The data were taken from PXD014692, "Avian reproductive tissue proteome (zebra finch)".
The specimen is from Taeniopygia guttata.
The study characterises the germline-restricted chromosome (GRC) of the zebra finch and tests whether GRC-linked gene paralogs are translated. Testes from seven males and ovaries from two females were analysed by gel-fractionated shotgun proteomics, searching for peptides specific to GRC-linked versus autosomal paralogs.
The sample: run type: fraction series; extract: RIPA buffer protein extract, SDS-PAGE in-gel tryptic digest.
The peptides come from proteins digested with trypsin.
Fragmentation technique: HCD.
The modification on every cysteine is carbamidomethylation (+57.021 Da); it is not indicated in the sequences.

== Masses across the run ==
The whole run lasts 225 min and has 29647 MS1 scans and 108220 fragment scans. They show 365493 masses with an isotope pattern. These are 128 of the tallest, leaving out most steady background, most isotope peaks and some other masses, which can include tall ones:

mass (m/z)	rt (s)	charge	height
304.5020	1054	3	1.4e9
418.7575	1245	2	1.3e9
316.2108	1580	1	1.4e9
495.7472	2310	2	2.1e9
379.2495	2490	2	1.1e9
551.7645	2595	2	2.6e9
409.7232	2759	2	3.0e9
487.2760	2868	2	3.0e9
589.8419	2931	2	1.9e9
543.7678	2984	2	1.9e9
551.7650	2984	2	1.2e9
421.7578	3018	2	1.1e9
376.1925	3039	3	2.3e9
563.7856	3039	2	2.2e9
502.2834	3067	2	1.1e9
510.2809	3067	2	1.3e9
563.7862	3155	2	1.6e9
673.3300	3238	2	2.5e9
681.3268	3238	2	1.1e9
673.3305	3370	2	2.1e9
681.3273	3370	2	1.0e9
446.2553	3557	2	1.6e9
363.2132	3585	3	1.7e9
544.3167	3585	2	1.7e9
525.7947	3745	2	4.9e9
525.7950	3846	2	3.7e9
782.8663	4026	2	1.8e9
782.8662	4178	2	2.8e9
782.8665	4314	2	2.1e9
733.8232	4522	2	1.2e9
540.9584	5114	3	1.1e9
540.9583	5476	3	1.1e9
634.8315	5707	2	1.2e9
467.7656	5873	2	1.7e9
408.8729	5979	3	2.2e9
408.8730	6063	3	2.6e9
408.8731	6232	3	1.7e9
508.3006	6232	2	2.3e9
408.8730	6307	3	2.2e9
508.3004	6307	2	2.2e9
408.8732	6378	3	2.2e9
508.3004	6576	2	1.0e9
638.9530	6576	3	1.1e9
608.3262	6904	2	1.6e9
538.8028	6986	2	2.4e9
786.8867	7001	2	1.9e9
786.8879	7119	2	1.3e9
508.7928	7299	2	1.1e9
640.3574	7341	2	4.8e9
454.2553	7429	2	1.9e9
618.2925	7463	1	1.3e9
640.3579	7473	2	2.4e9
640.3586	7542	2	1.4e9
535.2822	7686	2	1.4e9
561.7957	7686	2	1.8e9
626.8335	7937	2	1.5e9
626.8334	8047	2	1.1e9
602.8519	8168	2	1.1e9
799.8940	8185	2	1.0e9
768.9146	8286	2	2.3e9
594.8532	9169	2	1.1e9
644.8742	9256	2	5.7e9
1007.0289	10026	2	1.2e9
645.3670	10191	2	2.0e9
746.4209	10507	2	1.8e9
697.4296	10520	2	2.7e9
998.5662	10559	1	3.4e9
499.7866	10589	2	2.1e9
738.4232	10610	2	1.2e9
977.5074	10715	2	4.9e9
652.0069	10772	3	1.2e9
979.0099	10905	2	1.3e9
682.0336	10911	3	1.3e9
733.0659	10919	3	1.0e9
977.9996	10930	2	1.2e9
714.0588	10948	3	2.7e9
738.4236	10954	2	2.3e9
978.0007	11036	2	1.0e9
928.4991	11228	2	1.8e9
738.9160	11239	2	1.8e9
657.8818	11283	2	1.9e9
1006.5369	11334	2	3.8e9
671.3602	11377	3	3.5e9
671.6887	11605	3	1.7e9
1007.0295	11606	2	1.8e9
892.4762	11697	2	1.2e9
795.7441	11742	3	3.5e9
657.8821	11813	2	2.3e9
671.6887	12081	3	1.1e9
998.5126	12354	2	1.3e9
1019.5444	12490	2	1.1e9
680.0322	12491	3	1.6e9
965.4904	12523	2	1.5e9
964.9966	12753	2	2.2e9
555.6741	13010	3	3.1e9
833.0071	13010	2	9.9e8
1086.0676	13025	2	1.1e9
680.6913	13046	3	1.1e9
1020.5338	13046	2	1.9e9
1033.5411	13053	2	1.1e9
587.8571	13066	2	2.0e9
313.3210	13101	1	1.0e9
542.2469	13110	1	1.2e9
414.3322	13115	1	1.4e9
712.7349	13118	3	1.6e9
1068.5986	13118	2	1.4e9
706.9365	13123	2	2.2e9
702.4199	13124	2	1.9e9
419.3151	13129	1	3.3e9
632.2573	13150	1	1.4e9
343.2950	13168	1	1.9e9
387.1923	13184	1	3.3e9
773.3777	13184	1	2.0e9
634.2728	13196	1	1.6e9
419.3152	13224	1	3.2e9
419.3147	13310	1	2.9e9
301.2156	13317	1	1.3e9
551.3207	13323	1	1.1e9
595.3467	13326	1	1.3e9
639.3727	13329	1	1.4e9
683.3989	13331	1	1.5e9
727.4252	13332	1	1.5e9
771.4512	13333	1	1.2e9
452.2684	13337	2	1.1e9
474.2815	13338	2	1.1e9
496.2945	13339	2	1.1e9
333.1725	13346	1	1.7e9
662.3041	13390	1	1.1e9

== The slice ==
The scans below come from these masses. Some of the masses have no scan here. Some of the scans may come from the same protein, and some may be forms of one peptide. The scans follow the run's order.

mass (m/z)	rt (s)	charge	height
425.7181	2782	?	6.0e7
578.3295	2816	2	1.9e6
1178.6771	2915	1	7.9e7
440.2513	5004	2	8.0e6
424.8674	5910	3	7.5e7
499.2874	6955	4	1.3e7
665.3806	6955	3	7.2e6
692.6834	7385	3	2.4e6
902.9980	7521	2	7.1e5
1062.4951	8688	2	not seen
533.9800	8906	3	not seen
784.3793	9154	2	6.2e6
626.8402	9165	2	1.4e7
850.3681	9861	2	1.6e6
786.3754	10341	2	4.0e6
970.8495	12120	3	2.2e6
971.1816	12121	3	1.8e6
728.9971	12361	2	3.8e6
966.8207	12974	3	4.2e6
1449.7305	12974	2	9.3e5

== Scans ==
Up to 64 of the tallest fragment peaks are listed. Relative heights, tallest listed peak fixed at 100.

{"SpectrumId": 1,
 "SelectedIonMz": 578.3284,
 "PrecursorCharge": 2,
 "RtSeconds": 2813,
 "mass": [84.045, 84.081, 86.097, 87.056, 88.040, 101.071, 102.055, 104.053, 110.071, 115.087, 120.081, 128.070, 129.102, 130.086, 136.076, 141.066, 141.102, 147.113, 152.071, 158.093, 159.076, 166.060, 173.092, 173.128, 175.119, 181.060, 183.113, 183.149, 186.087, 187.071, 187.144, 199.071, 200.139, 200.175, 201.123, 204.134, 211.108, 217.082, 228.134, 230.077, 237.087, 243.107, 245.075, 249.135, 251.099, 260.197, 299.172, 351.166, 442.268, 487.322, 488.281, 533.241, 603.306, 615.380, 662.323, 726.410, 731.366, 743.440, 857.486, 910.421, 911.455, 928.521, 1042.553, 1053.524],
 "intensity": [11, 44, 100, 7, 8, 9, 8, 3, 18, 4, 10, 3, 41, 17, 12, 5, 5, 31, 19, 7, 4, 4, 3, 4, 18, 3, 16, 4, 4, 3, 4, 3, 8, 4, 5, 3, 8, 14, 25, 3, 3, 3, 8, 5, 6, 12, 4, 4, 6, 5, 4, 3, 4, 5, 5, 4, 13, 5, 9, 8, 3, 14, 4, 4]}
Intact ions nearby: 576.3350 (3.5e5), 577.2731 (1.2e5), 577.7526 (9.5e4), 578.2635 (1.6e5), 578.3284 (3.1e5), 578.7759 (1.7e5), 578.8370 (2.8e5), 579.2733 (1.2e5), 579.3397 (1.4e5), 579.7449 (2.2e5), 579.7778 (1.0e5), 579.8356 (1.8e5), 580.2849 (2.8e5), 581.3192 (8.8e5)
Fragment assignments: 86.097 L/I immonium, 84.081 K-NH3 immonium, 129.102 y1-H2O+, 147.113 y1+, 228.134 b2+, 130.086 y1-NH3+, 928.521 y8+, 260.197 y2+, 84.045 Q-NH3 immonium, 101.071 Q immonium, 857.486 y7+, 211.108 b2-NH3+, 200.139 a2+, 87.056 N immonium, 743.440 y6+, 487.322 y4+, 615.380 y5+, 299.172 b3+, 726.410 y6-NH3+
Putative peptide: LNANQQNILK (almost certain, 99%)

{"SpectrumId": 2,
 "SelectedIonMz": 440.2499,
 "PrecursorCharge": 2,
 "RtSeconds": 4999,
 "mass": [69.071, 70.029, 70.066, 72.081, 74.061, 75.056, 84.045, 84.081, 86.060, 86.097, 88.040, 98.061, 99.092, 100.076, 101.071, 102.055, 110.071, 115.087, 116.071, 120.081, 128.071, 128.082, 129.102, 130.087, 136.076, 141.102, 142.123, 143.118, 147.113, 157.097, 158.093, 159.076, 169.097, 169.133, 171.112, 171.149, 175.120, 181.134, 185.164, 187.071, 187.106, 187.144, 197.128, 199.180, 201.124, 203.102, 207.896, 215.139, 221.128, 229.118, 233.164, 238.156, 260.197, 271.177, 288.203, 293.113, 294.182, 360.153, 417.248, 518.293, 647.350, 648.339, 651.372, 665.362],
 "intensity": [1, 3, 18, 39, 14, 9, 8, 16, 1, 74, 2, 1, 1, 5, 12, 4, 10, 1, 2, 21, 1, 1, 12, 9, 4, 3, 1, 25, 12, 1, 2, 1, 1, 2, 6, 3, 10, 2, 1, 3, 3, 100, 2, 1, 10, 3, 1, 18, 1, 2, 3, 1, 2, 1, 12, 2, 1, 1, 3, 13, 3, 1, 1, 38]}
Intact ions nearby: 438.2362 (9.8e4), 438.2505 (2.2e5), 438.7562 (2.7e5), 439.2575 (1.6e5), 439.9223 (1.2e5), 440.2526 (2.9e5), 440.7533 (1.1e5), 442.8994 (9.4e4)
Fragment assignments: 187.144 a2+, 86.097 L/I immonium, 665.362 y5+, 120.081 F immonium, 215.139 b2+, 74.061 a1+, 518.293 y4+, 288.203 y2+, 175.120 y1+, 84.045 E-H2O immonium, 102.055 E immonium, 417.248 y3+, 647.350 y5-H2O+, 158.093 y1-NH3+, 197.128 b2-H2O+, 271.177 y2-NH3+, 648.339 y5-NH3+
Putative peptide: TLFTELR (almost certain, 99%)

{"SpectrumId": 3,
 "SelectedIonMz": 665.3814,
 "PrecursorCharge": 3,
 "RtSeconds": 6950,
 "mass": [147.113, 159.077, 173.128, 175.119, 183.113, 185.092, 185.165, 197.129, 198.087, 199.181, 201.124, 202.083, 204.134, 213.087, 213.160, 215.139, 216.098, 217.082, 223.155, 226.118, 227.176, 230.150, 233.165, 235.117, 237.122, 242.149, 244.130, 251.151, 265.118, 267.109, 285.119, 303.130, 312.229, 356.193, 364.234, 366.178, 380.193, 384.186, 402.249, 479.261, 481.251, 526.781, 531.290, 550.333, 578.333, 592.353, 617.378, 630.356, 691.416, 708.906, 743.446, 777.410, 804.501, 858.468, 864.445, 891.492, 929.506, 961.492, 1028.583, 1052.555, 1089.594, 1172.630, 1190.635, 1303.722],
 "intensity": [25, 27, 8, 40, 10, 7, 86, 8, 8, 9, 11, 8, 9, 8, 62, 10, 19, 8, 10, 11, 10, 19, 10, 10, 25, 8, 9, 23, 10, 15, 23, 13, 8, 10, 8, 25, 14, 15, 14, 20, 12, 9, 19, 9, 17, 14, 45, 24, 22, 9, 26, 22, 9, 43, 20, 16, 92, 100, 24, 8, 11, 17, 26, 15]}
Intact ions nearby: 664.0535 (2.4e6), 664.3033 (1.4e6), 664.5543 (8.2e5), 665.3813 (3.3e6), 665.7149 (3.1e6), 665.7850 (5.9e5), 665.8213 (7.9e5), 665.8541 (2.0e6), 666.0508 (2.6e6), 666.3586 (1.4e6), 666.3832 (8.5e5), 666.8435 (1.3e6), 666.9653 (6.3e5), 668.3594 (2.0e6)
Fragment assignments: 961.492 y8+, 185.165 a2+, 213.160 b2+, 617.378 y5+, 175.119 y1+, 1190.635 y10+, 366.178 int VEH, 251.151 int HL, 691.416 b6+, 777.410 y6+, 479.261 int VEHL, 864.445 y7+, 230.150 int TK, 1172.630 y10-H2O+, 578.333 b5+, 891.492 y15++, 267.109 int EH, 1303.722 y11+, 380.193 int EHL, 481.251 y8++, 1089.594 y9+, 223.155 int HL-CO, 227.176 int LI, 215.139 int IT, 199.181 int LI-CO, 804.501 b7+, 550.333 a5+, 708.906 y12++, 197.129 int PV, 364.234 int HLI, 312.229 b3+, 185.092 int PS
Putative peptide: IVVEHLITKPSCPVFVR (almost certain, 99%)

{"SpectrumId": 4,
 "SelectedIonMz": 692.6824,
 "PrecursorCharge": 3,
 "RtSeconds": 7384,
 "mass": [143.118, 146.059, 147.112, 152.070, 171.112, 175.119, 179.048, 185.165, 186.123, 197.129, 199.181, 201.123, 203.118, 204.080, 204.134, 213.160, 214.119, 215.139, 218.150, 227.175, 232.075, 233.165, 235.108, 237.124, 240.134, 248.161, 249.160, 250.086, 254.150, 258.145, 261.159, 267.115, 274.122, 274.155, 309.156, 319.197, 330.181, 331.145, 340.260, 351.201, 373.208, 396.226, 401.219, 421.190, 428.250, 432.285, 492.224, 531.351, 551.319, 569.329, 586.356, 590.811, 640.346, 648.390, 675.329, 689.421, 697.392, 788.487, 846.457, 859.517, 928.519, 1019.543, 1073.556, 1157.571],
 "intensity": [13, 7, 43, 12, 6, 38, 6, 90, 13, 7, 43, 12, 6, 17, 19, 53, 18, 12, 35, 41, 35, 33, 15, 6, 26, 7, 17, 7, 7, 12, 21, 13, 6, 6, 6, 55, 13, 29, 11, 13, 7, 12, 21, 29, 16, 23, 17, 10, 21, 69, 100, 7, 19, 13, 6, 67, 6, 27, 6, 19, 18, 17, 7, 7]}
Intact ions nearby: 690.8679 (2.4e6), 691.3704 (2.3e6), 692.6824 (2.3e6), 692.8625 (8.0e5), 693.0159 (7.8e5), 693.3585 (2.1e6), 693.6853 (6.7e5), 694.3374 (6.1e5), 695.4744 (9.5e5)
Fragment assignments: no ion series assigned
Putative peptide: not identified

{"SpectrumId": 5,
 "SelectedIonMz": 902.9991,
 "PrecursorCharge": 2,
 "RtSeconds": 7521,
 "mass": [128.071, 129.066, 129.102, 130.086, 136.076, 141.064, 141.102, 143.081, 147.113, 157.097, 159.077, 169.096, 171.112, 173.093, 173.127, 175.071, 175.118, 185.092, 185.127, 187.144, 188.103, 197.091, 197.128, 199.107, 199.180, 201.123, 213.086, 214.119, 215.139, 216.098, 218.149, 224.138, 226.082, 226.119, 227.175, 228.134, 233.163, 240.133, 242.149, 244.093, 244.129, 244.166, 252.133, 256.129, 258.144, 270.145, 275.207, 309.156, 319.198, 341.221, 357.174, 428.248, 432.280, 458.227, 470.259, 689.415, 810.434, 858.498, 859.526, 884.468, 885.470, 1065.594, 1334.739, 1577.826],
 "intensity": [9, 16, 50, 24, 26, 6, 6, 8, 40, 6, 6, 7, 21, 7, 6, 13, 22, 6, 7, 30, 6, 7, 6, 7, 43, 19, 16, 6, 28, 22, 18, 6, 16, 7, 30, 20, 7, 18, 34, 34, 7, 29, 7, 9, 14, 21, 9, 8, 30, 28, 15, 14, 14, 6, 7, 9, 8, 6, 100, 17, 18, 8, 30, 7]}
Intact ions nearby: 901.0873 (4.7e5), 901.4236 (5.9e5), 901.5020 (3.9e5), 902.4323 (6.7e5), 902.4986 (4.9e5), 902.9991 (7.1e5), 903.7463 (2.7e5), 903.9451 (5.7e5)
Fragment assignments: no ion series assigned
Putative peptide: not identified

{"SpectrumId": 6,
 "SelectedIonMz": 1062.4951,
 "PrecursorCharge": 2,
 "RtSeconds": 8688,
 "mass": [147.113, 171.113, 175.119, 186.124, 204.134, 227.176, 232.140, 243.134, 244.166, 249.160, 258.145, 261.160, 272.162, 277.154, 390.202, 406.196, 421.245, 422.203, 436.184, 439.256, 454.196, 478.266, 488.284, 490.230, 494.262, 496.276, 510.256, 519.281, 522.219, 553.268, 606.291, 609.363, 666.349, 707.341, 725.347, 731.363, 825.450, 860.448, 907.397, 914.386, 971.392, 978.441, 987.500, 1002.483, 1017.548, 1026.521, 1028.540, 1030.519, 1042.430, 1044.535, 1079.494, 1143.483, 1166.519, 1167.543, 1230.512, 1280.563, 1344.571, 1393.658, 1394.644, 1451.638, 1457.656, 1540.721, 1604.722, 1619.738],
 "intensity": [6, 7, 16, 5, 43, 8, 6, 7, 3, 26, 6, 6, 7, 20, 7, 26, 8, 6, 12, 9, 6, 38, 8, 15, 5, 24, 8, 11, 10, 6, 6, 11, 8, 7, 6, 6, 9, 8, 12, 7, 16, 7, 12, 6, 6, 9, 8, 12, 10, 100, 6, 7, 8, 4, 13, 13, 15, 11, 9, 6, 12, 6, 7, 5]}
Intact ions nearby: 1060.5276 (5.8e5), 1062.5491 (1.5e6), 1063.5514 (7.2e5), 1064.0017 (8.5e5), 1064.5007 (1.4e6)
Fragment assignments: 406.196 b3+, 249.160 a2+, 277.154 b2+, 971.392 y11+, 175.119 y1+, 1344.571 y15+, 1230.512 y14+, 1280.563 y15-CH4SO+, 907.397 y11-CH4SO+, 1457.656 y16+, 519.281 b4+, 1393.658 b14-NH3+, 1042.430 y12+, 488.284 int LFLN, 1166.519 y14-CH4SO+, 666.349 b5+, 1604.722 y17+, 978.441 y12-CH4SO+, 1143.483 y13+, 390.202 int ELF, 914.386 y10+, 1540.721 y17-CH4SO+, 232.140 y2+
Putative peptide: YIELFLNSTAGGGSGM[+15.9949]GGYGR picked at isotope +1 (almost certain, 99%)

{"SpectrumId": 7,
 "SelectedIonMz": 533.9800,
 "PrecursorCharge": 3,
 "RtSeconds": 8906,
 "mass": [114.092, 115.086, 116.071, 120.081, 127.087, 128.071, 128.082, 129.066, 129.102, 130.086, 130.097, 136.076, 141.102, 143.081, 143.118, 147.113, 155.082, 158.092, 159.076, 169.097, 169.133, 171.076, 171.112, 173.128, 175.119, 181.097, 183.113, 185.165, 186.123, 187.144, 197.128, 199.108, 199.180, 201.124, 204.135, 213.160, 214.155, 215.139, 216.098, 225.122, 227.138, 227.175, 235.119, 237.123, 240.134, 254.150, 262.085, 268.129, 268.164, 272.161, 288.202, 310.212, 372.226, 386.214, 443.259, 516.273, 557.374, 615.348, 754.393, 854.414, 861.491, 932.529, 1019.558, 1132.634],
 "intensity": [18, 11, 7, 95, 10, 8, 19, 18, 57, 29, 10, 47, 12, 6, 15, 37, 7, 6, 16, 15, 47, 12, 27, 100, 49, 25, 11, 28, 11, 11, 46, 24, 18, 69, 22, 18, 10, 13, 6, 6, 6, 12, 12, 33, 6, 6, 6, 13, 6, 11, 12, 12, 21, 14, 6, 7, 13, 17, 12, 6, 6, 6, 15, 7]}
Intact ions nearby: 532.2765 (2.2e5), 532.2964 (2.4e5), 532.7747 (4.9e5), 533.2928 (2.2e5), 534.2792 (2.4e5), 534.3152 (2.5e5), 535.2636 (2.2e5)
Fragment assignments: 173.128 a2+, 120.081 F immonium, 201.124 b2+, 175.119 y1+, 615.348 y5+, 1019.558 y9+, 386.214 y3+, 310.212 int PVL, 272.161 b3+, 183.113 b2-H2O+, 1132.634 y10+, 861.491 y7+, 932.529 y8+, 158.092 y1-NH3+, 254.150 b3-H2O+, 268.164 int APV
Putative peptide: SLAPVLSAFVTKPNR (almost certain, 99%)

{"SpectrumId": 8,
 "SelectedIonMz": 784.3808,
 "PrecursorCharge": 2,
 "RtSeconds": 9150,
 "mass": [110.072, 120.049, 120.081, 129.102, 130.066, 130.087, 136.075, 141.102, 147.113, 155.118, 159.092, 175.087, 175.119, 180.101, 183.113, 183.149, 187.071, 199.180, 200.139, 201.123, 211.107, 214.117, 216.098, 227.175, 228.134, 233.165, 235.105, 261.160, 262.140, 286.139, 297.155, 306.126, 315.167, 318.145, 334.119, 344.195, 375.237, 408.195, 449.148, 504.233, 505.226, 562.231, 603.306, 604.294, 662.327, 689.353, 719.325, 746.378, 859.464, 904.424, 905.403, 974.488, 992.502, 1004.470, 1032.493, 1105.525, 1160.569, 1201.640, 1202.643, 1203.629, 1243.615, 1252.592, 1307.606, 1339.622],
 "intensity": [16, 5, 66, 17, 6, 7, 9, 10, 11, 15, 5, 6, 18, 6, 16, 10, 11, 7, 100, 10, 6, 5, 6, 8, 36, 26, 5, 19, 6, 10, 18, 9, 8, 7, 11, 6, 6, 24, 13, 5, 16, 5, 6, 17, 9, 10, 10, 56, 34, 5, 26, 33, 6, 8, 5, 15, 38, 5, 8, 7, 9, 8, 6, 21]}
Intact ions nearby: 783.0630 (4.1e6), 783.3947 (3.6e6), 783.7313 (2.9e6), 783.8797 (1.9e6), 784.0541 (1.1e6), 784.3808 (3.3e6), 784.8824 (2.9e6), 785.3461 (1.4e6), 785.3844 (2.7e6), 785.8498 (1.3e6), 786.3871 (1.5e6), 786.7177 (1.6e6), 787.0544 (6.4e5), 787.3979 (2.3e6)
Fragment assignments: 120.081 F immonium, 746.378 y7+, 1160.569 y10+, 228.134 int IGG, 859.464 y8+, 974.488 y9+, 233.165 a2+, 408.195 b3+, 261.160 b2+, 175.119 y1+, 449.148 int M[+15.9949]WD, 286.139 int DIG, 689.353 y6+, 1243.615 y11-CH4SO+, 1307.606 y11+, 344.195 b3-CH4SO+, 375.237 y3+, 562.231 int LM[+15.9949]WD, 159.092 W immonium
Putative peptide: FLM[+15.9949]WDIGGQESLR (almost certain, 99%)

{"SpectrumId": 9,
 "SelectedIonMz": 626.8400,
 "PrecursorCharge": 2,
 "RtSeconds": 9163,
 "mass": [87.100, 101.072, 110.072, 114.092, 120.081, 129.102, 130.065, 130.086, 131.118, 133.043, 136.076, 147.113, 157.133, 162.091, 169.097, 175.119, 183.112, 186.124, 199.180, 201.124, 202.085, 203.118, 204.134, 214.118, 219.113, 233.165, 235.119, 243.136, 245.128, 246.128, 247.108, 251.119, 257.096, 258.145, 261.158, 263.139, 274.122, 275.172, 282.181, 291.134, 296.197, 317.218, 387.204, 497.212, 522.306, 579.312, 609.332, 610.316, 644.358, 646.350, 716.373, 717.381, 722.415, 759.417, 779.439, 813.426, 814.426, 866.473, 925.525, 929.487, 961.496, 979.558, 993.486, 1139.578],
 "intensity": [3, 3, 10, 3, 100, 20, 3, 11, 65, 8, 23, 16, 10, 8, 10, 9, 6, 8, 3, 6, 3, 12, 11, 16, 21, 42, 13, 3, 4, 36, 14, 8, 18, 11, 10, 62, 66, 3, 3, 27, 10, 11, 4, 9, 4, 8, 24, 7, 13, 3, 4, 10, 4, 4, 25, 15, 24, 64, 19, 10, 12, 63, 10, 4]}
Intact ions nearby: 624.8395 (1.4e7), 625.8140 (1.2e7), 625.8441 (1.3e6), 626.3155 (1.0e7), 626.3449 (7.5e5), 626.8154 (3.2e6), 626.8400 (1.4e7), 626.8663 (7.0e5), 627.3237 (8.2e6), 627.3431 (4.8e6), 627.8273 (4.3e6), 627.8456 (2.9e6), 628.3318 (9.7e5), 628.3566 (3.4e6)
Fragment assignments: 120.081 F immonium, 274.122 b2+, 866.473 y8+, 979.558 y9+, 246.128 a2+, 779.439 y7+, 609.332 y5+, 258.145 int LSG, 175.119 y1+, 133.043 C(cam) immonium, 1139.578 y10+, 722.415 y6+, 522.306 y4+, 387.204 b3+, 245.128 y2-NH3+
Putative peptide: LCLSGISFISR (almost certain, 99%)

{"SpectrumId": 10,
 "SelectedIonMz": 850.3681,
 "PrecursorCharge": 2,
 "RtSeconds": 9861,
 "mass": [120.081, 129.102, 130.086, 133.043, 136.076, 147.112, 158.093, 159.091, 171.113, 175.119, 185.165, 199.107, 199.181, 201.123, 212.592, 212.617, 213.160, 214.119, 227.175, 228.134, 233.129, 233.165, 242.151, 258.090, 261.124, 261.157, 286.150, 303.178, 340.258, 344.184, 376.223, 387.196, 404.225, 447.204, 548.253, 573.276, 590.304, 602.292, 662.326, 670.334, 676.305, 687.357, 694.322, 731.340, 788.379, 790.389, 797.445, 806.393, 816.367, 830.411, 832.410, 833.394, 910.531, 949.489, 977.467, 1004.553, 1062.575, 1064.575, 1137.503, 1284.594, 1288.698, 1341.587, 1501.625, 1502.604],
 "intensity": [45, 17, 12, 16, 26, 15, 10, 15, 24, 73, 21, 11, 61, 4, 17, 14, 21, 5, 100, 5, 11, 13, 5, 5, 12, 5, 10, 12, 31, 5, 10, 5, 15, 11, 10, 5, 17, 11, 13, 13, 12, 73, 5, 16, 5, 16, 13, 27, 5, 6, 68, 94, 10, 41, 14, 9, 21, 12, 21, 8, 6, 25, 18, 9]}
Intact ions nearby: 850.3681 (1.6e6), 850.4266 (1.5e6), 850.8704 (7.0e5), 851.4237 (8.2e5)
Fragment assignments: 175.119 y1+, 120.081 F immonium, 136.076 Y immonium, 1341.587 y10+, 171.113 a2+, 1137.503 y8+, 1501.625 y11+, 133.043 C(cam) immonium, 731.340 y5+, 977.467 y7+, 199.107 b2+, 602.292 y4+, 158.093 y1-NH3+, 1284.594 y9+, 830.411 y6+
Putative peptide: TPCGFCFVEYYTR (almost certain, 99%)

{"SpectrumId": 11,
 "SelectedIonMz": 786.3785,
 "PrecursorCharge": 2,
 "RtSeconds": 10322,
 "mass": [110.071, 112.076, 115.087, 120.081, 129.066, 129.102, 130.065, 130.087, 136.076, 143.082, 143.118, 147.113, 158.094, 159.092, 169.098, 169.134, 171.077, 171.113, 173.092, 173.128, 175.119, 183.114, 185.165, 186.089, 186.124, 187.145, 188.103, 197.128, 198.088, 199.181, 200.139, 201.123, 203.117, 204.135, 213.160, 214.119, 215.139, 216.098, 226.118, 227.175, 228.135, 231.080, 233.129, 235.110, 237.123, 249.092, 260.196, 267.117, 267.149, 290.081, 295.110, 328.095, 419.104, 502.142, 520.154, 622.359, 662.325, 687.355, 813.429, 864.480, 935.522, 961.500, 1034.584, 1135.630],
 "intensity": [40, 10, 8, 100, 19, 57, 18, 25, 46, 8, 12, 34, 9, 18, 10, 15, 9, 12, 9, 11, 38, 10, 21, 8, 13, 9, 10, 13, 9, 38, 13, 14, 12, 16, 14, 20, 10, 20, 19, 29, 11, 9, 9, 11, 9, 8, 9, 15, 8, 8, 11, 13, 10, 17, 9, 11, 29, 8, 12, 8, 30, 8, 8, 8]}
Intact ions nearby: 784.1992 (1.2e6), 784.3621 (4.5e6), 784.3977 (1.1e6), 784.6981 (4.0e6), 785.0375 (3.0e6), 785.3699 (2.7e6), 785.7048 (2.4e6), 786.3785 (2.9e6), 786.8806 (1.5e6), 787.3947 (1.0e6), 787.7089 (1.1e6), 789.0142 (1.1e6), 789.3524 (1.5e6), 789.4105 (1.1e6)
Fragment assignments: 120.081 F immonium, 129.102 y1-H2O+, 147.113 y1+, 935.522 y8+, 130.087 y1-NH3+, 622.359 y5+, 419.104 b3-H2O+, 260.196 y2+, 520.154 b4-H2O+, 290.081 b2+, 1034.584 y9+, 1135.630 y10+, 864.480 y7+
Putative peptide: ECM[+15.9949]TVAEISQFLK (almost certain, 99%)

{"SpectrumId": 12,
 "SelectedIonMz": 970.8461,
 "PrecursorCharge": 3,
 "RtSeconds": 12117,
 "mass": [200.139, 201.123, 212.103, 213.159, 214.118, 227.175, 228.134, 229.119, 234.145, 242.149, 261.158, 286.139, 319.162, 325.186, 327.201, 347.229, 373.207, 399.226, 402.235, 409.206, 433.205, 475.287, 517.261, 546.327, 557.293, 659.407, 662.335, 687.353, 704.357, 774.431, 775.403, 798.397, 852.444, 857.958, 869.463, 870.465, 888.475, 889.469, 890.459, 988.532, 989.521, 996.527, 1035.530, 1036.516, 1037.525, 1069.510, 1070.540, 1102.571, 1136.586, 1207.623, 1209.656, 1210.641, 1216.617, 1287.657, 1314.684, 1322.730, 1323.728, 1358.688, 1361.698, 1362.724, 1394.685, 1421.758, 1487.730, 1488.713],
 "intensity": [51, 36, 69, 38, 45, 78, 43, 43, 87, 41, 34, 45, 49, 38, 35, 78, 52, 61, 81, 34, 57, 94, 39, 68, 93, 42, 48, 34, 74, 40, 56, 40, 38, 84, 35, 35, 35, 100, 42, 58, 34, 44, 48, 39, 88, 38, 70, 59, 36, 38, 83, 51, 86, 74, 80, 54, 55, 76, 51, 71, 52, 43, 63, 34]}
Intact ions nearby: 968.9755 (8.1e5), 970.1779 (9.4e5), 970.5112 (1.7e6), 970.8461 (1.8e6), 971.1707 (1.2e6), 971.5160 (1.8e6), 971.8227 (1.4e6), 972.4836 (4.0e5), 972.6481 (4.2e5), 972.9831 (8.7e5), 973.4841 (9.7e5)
Fragment assignments: 557.293 b5+, 857.958 y16++, 227.175 b2+, 704.357 y6+, 775.403 y7+, 373.207 y3+, 1421.758 y13+, 798.397 b8-H2O+, 1207.623 y11+, 1136.586 y10+, 888.475 y8+, 870.465 y8-H2O+
Putative peptide: IIDSQASTPVPSPPVDVATFLAFPSPEK (highly likely, 90%)

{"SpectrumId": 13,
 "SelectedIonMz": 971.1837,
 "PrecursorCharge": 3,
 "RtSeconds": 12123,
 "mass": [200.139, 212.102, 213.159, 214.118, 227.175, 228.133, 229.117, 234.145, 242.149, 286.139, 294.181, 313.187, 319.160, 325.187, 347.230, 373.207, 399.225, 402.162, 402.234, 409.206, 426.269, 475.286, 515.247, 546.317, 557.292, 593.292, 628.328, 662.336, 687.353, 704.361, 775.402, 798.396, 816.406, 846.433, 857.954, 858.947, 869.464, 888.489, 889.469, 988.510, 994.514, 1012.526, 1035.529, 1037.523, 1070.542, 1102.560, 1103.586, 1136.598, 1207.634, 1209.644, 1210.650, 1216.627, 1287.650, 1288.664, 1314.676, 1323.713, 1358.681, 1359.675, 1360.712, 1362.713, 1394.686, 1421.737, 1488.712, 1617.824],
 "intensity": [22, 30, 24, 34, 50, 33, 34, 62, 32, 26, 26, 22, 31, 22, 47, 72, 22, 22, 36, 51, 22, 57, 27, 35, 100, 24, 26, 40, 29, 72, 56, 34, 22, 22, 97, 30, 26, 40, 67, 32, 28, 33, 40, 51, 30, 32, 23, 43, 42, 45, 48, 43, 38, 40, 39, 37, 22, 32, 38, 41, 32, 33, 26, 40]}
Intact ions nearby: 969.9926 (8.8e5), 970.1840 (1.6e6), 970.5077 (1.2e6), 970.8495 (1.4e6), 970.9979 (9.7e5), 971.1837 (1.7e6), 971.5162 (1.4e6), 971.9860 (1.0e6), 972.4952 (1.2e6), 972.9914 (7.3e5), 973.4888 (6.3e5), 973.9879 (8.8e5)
Fragment assignments: 557.292 b5+, 857.954 y16++, 704.361 y6+, 373.207 y3+, 775.402 y7+, 409.206 int PPVD, 227.175 b2+, 1136.598 y10+, 1207.634 y11+, 888.489 y8+, 798.396 b8-H2O+, 1421.737 y13+, 1012.526 b10+, 994.514 b10-H2O+, 286.139 int STP, 628.328 b6+, 294.181 int PVP, 593.292 int PSPPVD, 816.406 b8+, 402.162 int DSQA
Putative peptide: IIDSQASTPVPSPPVDVATFLAFPSPEK picked at isotope +1 (almost certain, 99%)

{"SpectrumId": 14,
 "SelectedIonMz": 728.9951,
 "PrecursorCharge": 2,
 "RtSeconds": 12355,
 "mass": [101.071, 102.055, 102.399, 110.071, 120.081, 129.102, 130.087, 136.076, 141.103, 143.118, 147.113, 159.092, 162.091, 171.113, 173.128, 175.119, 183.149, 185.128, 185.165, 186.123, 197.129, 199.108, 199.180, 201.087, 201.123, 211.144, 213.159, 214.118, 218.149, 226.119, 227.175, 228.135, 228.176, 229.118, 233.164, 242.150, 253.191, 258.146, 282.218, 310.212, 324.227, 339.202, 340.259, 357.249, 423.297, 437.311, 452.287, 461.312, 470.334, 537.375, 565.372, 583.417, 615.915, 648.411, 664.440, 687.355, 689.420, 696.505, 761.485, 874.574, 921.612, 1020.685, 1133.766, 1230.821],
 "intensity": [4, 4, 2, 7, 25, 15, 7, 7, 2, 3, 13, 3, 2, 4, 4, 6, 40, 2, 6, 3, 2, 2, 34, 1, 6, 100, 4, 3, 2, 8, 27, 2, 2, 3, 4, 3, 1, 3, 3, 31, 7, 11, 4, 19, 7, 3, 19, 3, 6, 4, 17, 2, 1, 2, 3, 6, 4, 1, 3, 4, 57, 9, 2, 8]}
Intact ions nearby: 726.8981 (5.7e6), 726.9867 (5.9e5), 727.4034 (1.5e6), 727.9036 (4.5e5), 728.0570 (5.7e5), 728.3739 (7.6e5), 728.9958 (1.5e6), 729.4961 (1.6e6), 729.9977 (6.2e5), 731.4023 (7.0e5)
Fragment assignments: 921.612 y8+, 199.180 a2+, 310.212 int PLV, 227.175 b2+, 452.287 int PQLI, 357.249 y3+, 565.372 int PQLII, 129.102 y1-H2O+, 147.113 y1+, 339.202 int PQL, 1020.685 y9+, 1230.821 y11+, 324.227 b3+, 130.087 y1-NH3+, 423.297 int LPLV, 470.334 y4+, 874.574 b8+, 340.259 int LII, 101.071 Q immonium, 437.311 b4+, 761.485 b7+, 461.312 y8++, 648.411 int PLVPQL, 1133.766 y10+, 583.417 y5+, 696.505 y6+, 615.915 y11++
Putative peptide: ILPLVPQLIIPIK (almost certain, 99%)

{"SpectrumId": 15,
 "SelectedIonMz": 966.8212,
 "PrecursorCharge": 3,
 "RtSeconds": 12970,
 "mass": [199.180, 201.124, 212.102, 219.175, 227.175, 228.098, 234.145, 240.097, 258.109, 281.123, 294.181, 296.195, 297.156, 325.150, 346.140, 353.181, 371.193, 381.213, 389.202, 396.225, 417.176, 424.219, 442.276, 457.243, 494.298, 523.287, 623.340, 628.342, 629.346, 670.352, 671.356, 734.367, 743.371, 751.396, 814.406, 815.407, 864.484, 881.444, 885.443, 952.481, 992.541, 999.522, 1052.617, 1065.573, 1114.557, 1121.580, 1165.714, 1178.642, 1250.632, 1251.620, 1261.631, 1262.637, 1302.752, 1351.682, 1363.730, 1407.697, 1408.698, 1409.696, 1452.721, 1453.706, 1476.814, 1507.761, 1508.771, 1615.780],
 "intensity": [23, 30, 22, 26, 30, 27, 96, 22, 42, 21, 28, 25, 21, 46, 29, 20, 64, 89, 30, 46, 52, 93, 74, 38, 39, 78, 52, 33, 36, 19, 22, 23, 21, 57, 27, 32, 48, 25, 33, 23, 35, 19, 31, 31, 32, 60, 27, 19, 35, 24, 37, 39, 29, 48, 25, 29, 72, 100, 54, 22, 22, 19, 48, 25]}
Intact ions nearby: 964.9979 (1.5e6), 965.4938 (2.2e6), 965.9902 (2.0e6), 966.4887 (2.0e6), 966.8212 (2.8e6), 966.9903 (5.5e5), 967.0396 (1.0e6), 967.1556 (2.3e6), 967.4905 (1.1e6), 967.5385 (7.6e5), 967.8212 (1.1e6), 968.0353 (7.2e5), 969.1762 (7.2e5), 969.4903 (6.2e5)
Fragment assignments: 234.145 y2+, 381.213 y3+, 371.193 b4-H2O+, 1121.580 y9+, 751.396 y6+, 1452.721 y12+, 623.340 y5+, 1351.682 y11+, 864.484 y7+, 494.298 y4+, 992.541 y8+, 1250.632 y10+, 201.124 b2+, 389.202 b4+, 1615.780 y13+, 734.367 y6-NH3+
Putative peptide: ISSTLYVGNLSFYTTEEQIQELFSK picked at isotope +1 (highly likely, 95%)

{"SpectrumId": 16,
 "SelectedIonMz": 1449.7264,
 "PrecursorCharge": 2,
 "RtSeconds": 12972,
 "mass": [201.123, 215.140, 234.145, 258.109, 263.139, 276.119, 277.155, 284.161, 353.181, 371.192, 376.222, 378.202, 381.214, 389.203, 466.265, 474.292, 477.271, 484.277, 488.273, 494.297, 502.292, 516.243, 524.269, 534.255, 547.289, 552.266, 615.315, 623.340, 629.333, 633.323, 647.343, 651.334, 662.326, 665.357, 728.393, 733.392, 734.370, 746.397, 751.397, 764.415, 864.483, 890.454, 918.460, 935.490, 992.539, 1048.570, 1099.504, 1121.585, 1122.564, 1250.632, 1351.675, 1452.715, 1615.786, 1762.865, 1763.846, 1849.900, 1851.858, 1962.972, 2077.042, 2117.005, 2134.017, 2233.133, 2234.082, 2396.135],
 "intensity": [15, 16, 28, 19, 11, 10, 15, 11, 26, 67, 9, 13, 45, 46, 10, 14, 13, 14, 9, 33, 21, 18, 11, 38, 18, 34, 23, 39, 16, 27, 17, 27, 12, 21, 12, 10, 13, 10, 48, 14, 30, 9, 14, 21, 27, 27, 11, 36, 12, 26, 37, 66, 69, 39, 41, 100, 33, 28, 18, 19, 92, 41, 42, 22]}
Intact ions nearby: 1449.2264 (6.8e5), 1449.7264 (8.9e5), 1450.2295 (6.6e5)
Fragment assignments: 1849.900 y15+, 2134.017 y18+, 1615.786 y13+, 371.192 b4-H2O+, 1452.715 y12+, 751.397 y6+, 389.203 b4+, 381.214 y3+, 2233.133 y19+, 1762.865 y14+, 623.340 y5+, 1351.675 y11+, 1121.585 y9+, 494.297 y4+, 864.483 y7+, 1962.972 y16+, 234.145 y2+, 992.539 y8+, 1048.570 b10+, 1250.632 y10+, 2396.135 y20+, 935.490 b9+, 665.357 b6+, 502.292 b5+, 258.109 int EQ, 2117.005 y18-NH3+, 2077.042 y17+, 647.343 b6-H2O+, 215.140 int TL, 201.123 b2+, 277.155 int LY, 474.292 a5+, 764.415 b7+, 918.460 b9-NH3+, 484.277 b5-H2O+, 734.370 y6-NH3+, 378.202 int TLY, 477.271 y4-NH3+, 263.139 int YV, 746.397 b7-H2O+, 276.119 int SST, 733.392 y6-H2O+, 376.222 int LYV
Putative peptide: ISSTLYVGNLSFYTTEEQIQELFSK picked at isotope +1 (almost certain, 99%)

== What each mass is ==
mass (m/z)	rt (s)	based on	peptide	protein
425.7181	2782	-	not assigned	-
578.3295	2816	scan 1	LNANQQNILK	TMEM33
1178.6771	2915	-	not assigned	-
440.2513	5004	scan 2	TLFTELR	TMEM33
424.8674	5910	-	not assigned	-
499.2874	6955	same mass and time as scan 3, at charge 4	IVVEHLITKPSCPVFVR	TMEM33
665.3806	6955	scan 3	IVVEHLITKPSCPVFVR	TMEM33
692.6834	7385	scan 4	not assigned	-
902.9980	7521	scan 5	not assigned	-
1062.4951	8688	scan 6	YIELFLNSTAGGGSGM[+15.9949]GGYGR picked at isotope +1	HNRNPH3
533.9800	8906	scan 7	SLAPVLSAFVTKPNR	RANGAP1
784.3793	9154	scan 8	FLM[+15.9949]WDIGGQESLR	ARL5A
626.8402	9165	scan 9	LCLSGISFISR	TMEM33
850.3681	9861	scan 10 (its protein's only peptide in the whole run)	TPCGFCFVEYYTR	NCBP2 (rests on one peptide)
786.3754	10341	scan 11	ECM[+15.9949]TVAEISQFLK	ARL5A
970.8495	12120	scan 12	IIDSQASTPVPSPPVDVATFLAFPSPEK	RANGAP1
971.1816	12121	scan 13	IIDSQASTPVPSPPVDVATFLAFPSPEK picked at isotope +1	RANGAP1
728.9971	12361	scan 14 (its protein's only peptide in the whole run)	ILPLVPQLIIPIK	Parkin coregulated (H0ZGF2) (rests on one peptide)
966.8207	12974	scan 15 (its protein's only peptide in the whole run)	ISSTLYVGNLSFYTTEEQIQELFSK picked at isotope +1	NCBP2 (rests on one peptide)
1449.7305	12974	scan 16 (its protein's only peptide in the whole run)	ISSTLYVGNLSFYTTEEQIQELFSK picked at isotope +1	NCBP2 (rests on one peptide)

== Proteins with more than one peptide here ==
- Scans 1, 2, 3 and 9: 4 peptides of Transmembrane protein 33 (TMEM33, A0A674HR86). These scans cover residues 153-162, 207-230 and 232-242 of its 248 residues.
- Scans 7, 12 and 13: 2 peptides of Ran GTPase-activating protein 1 (RANGAP1, A0A674HAB4). These scans cover residues 402-429 and 538-552 of its 571 residues.
- Scans 8 and 11: 2 peptides of ARF like GTPase 5A (ARL5A, A0A674HNE5). These scans cover residues 62-74 and 131-143 of its 179 residues.
- Scans 10, 15 and 16: 2 peptides of Nuclear cap-binding protein subunit 2 (NCBP2, B5G279). These scans cover residues 41-65 and 82-94 of its 168 residues.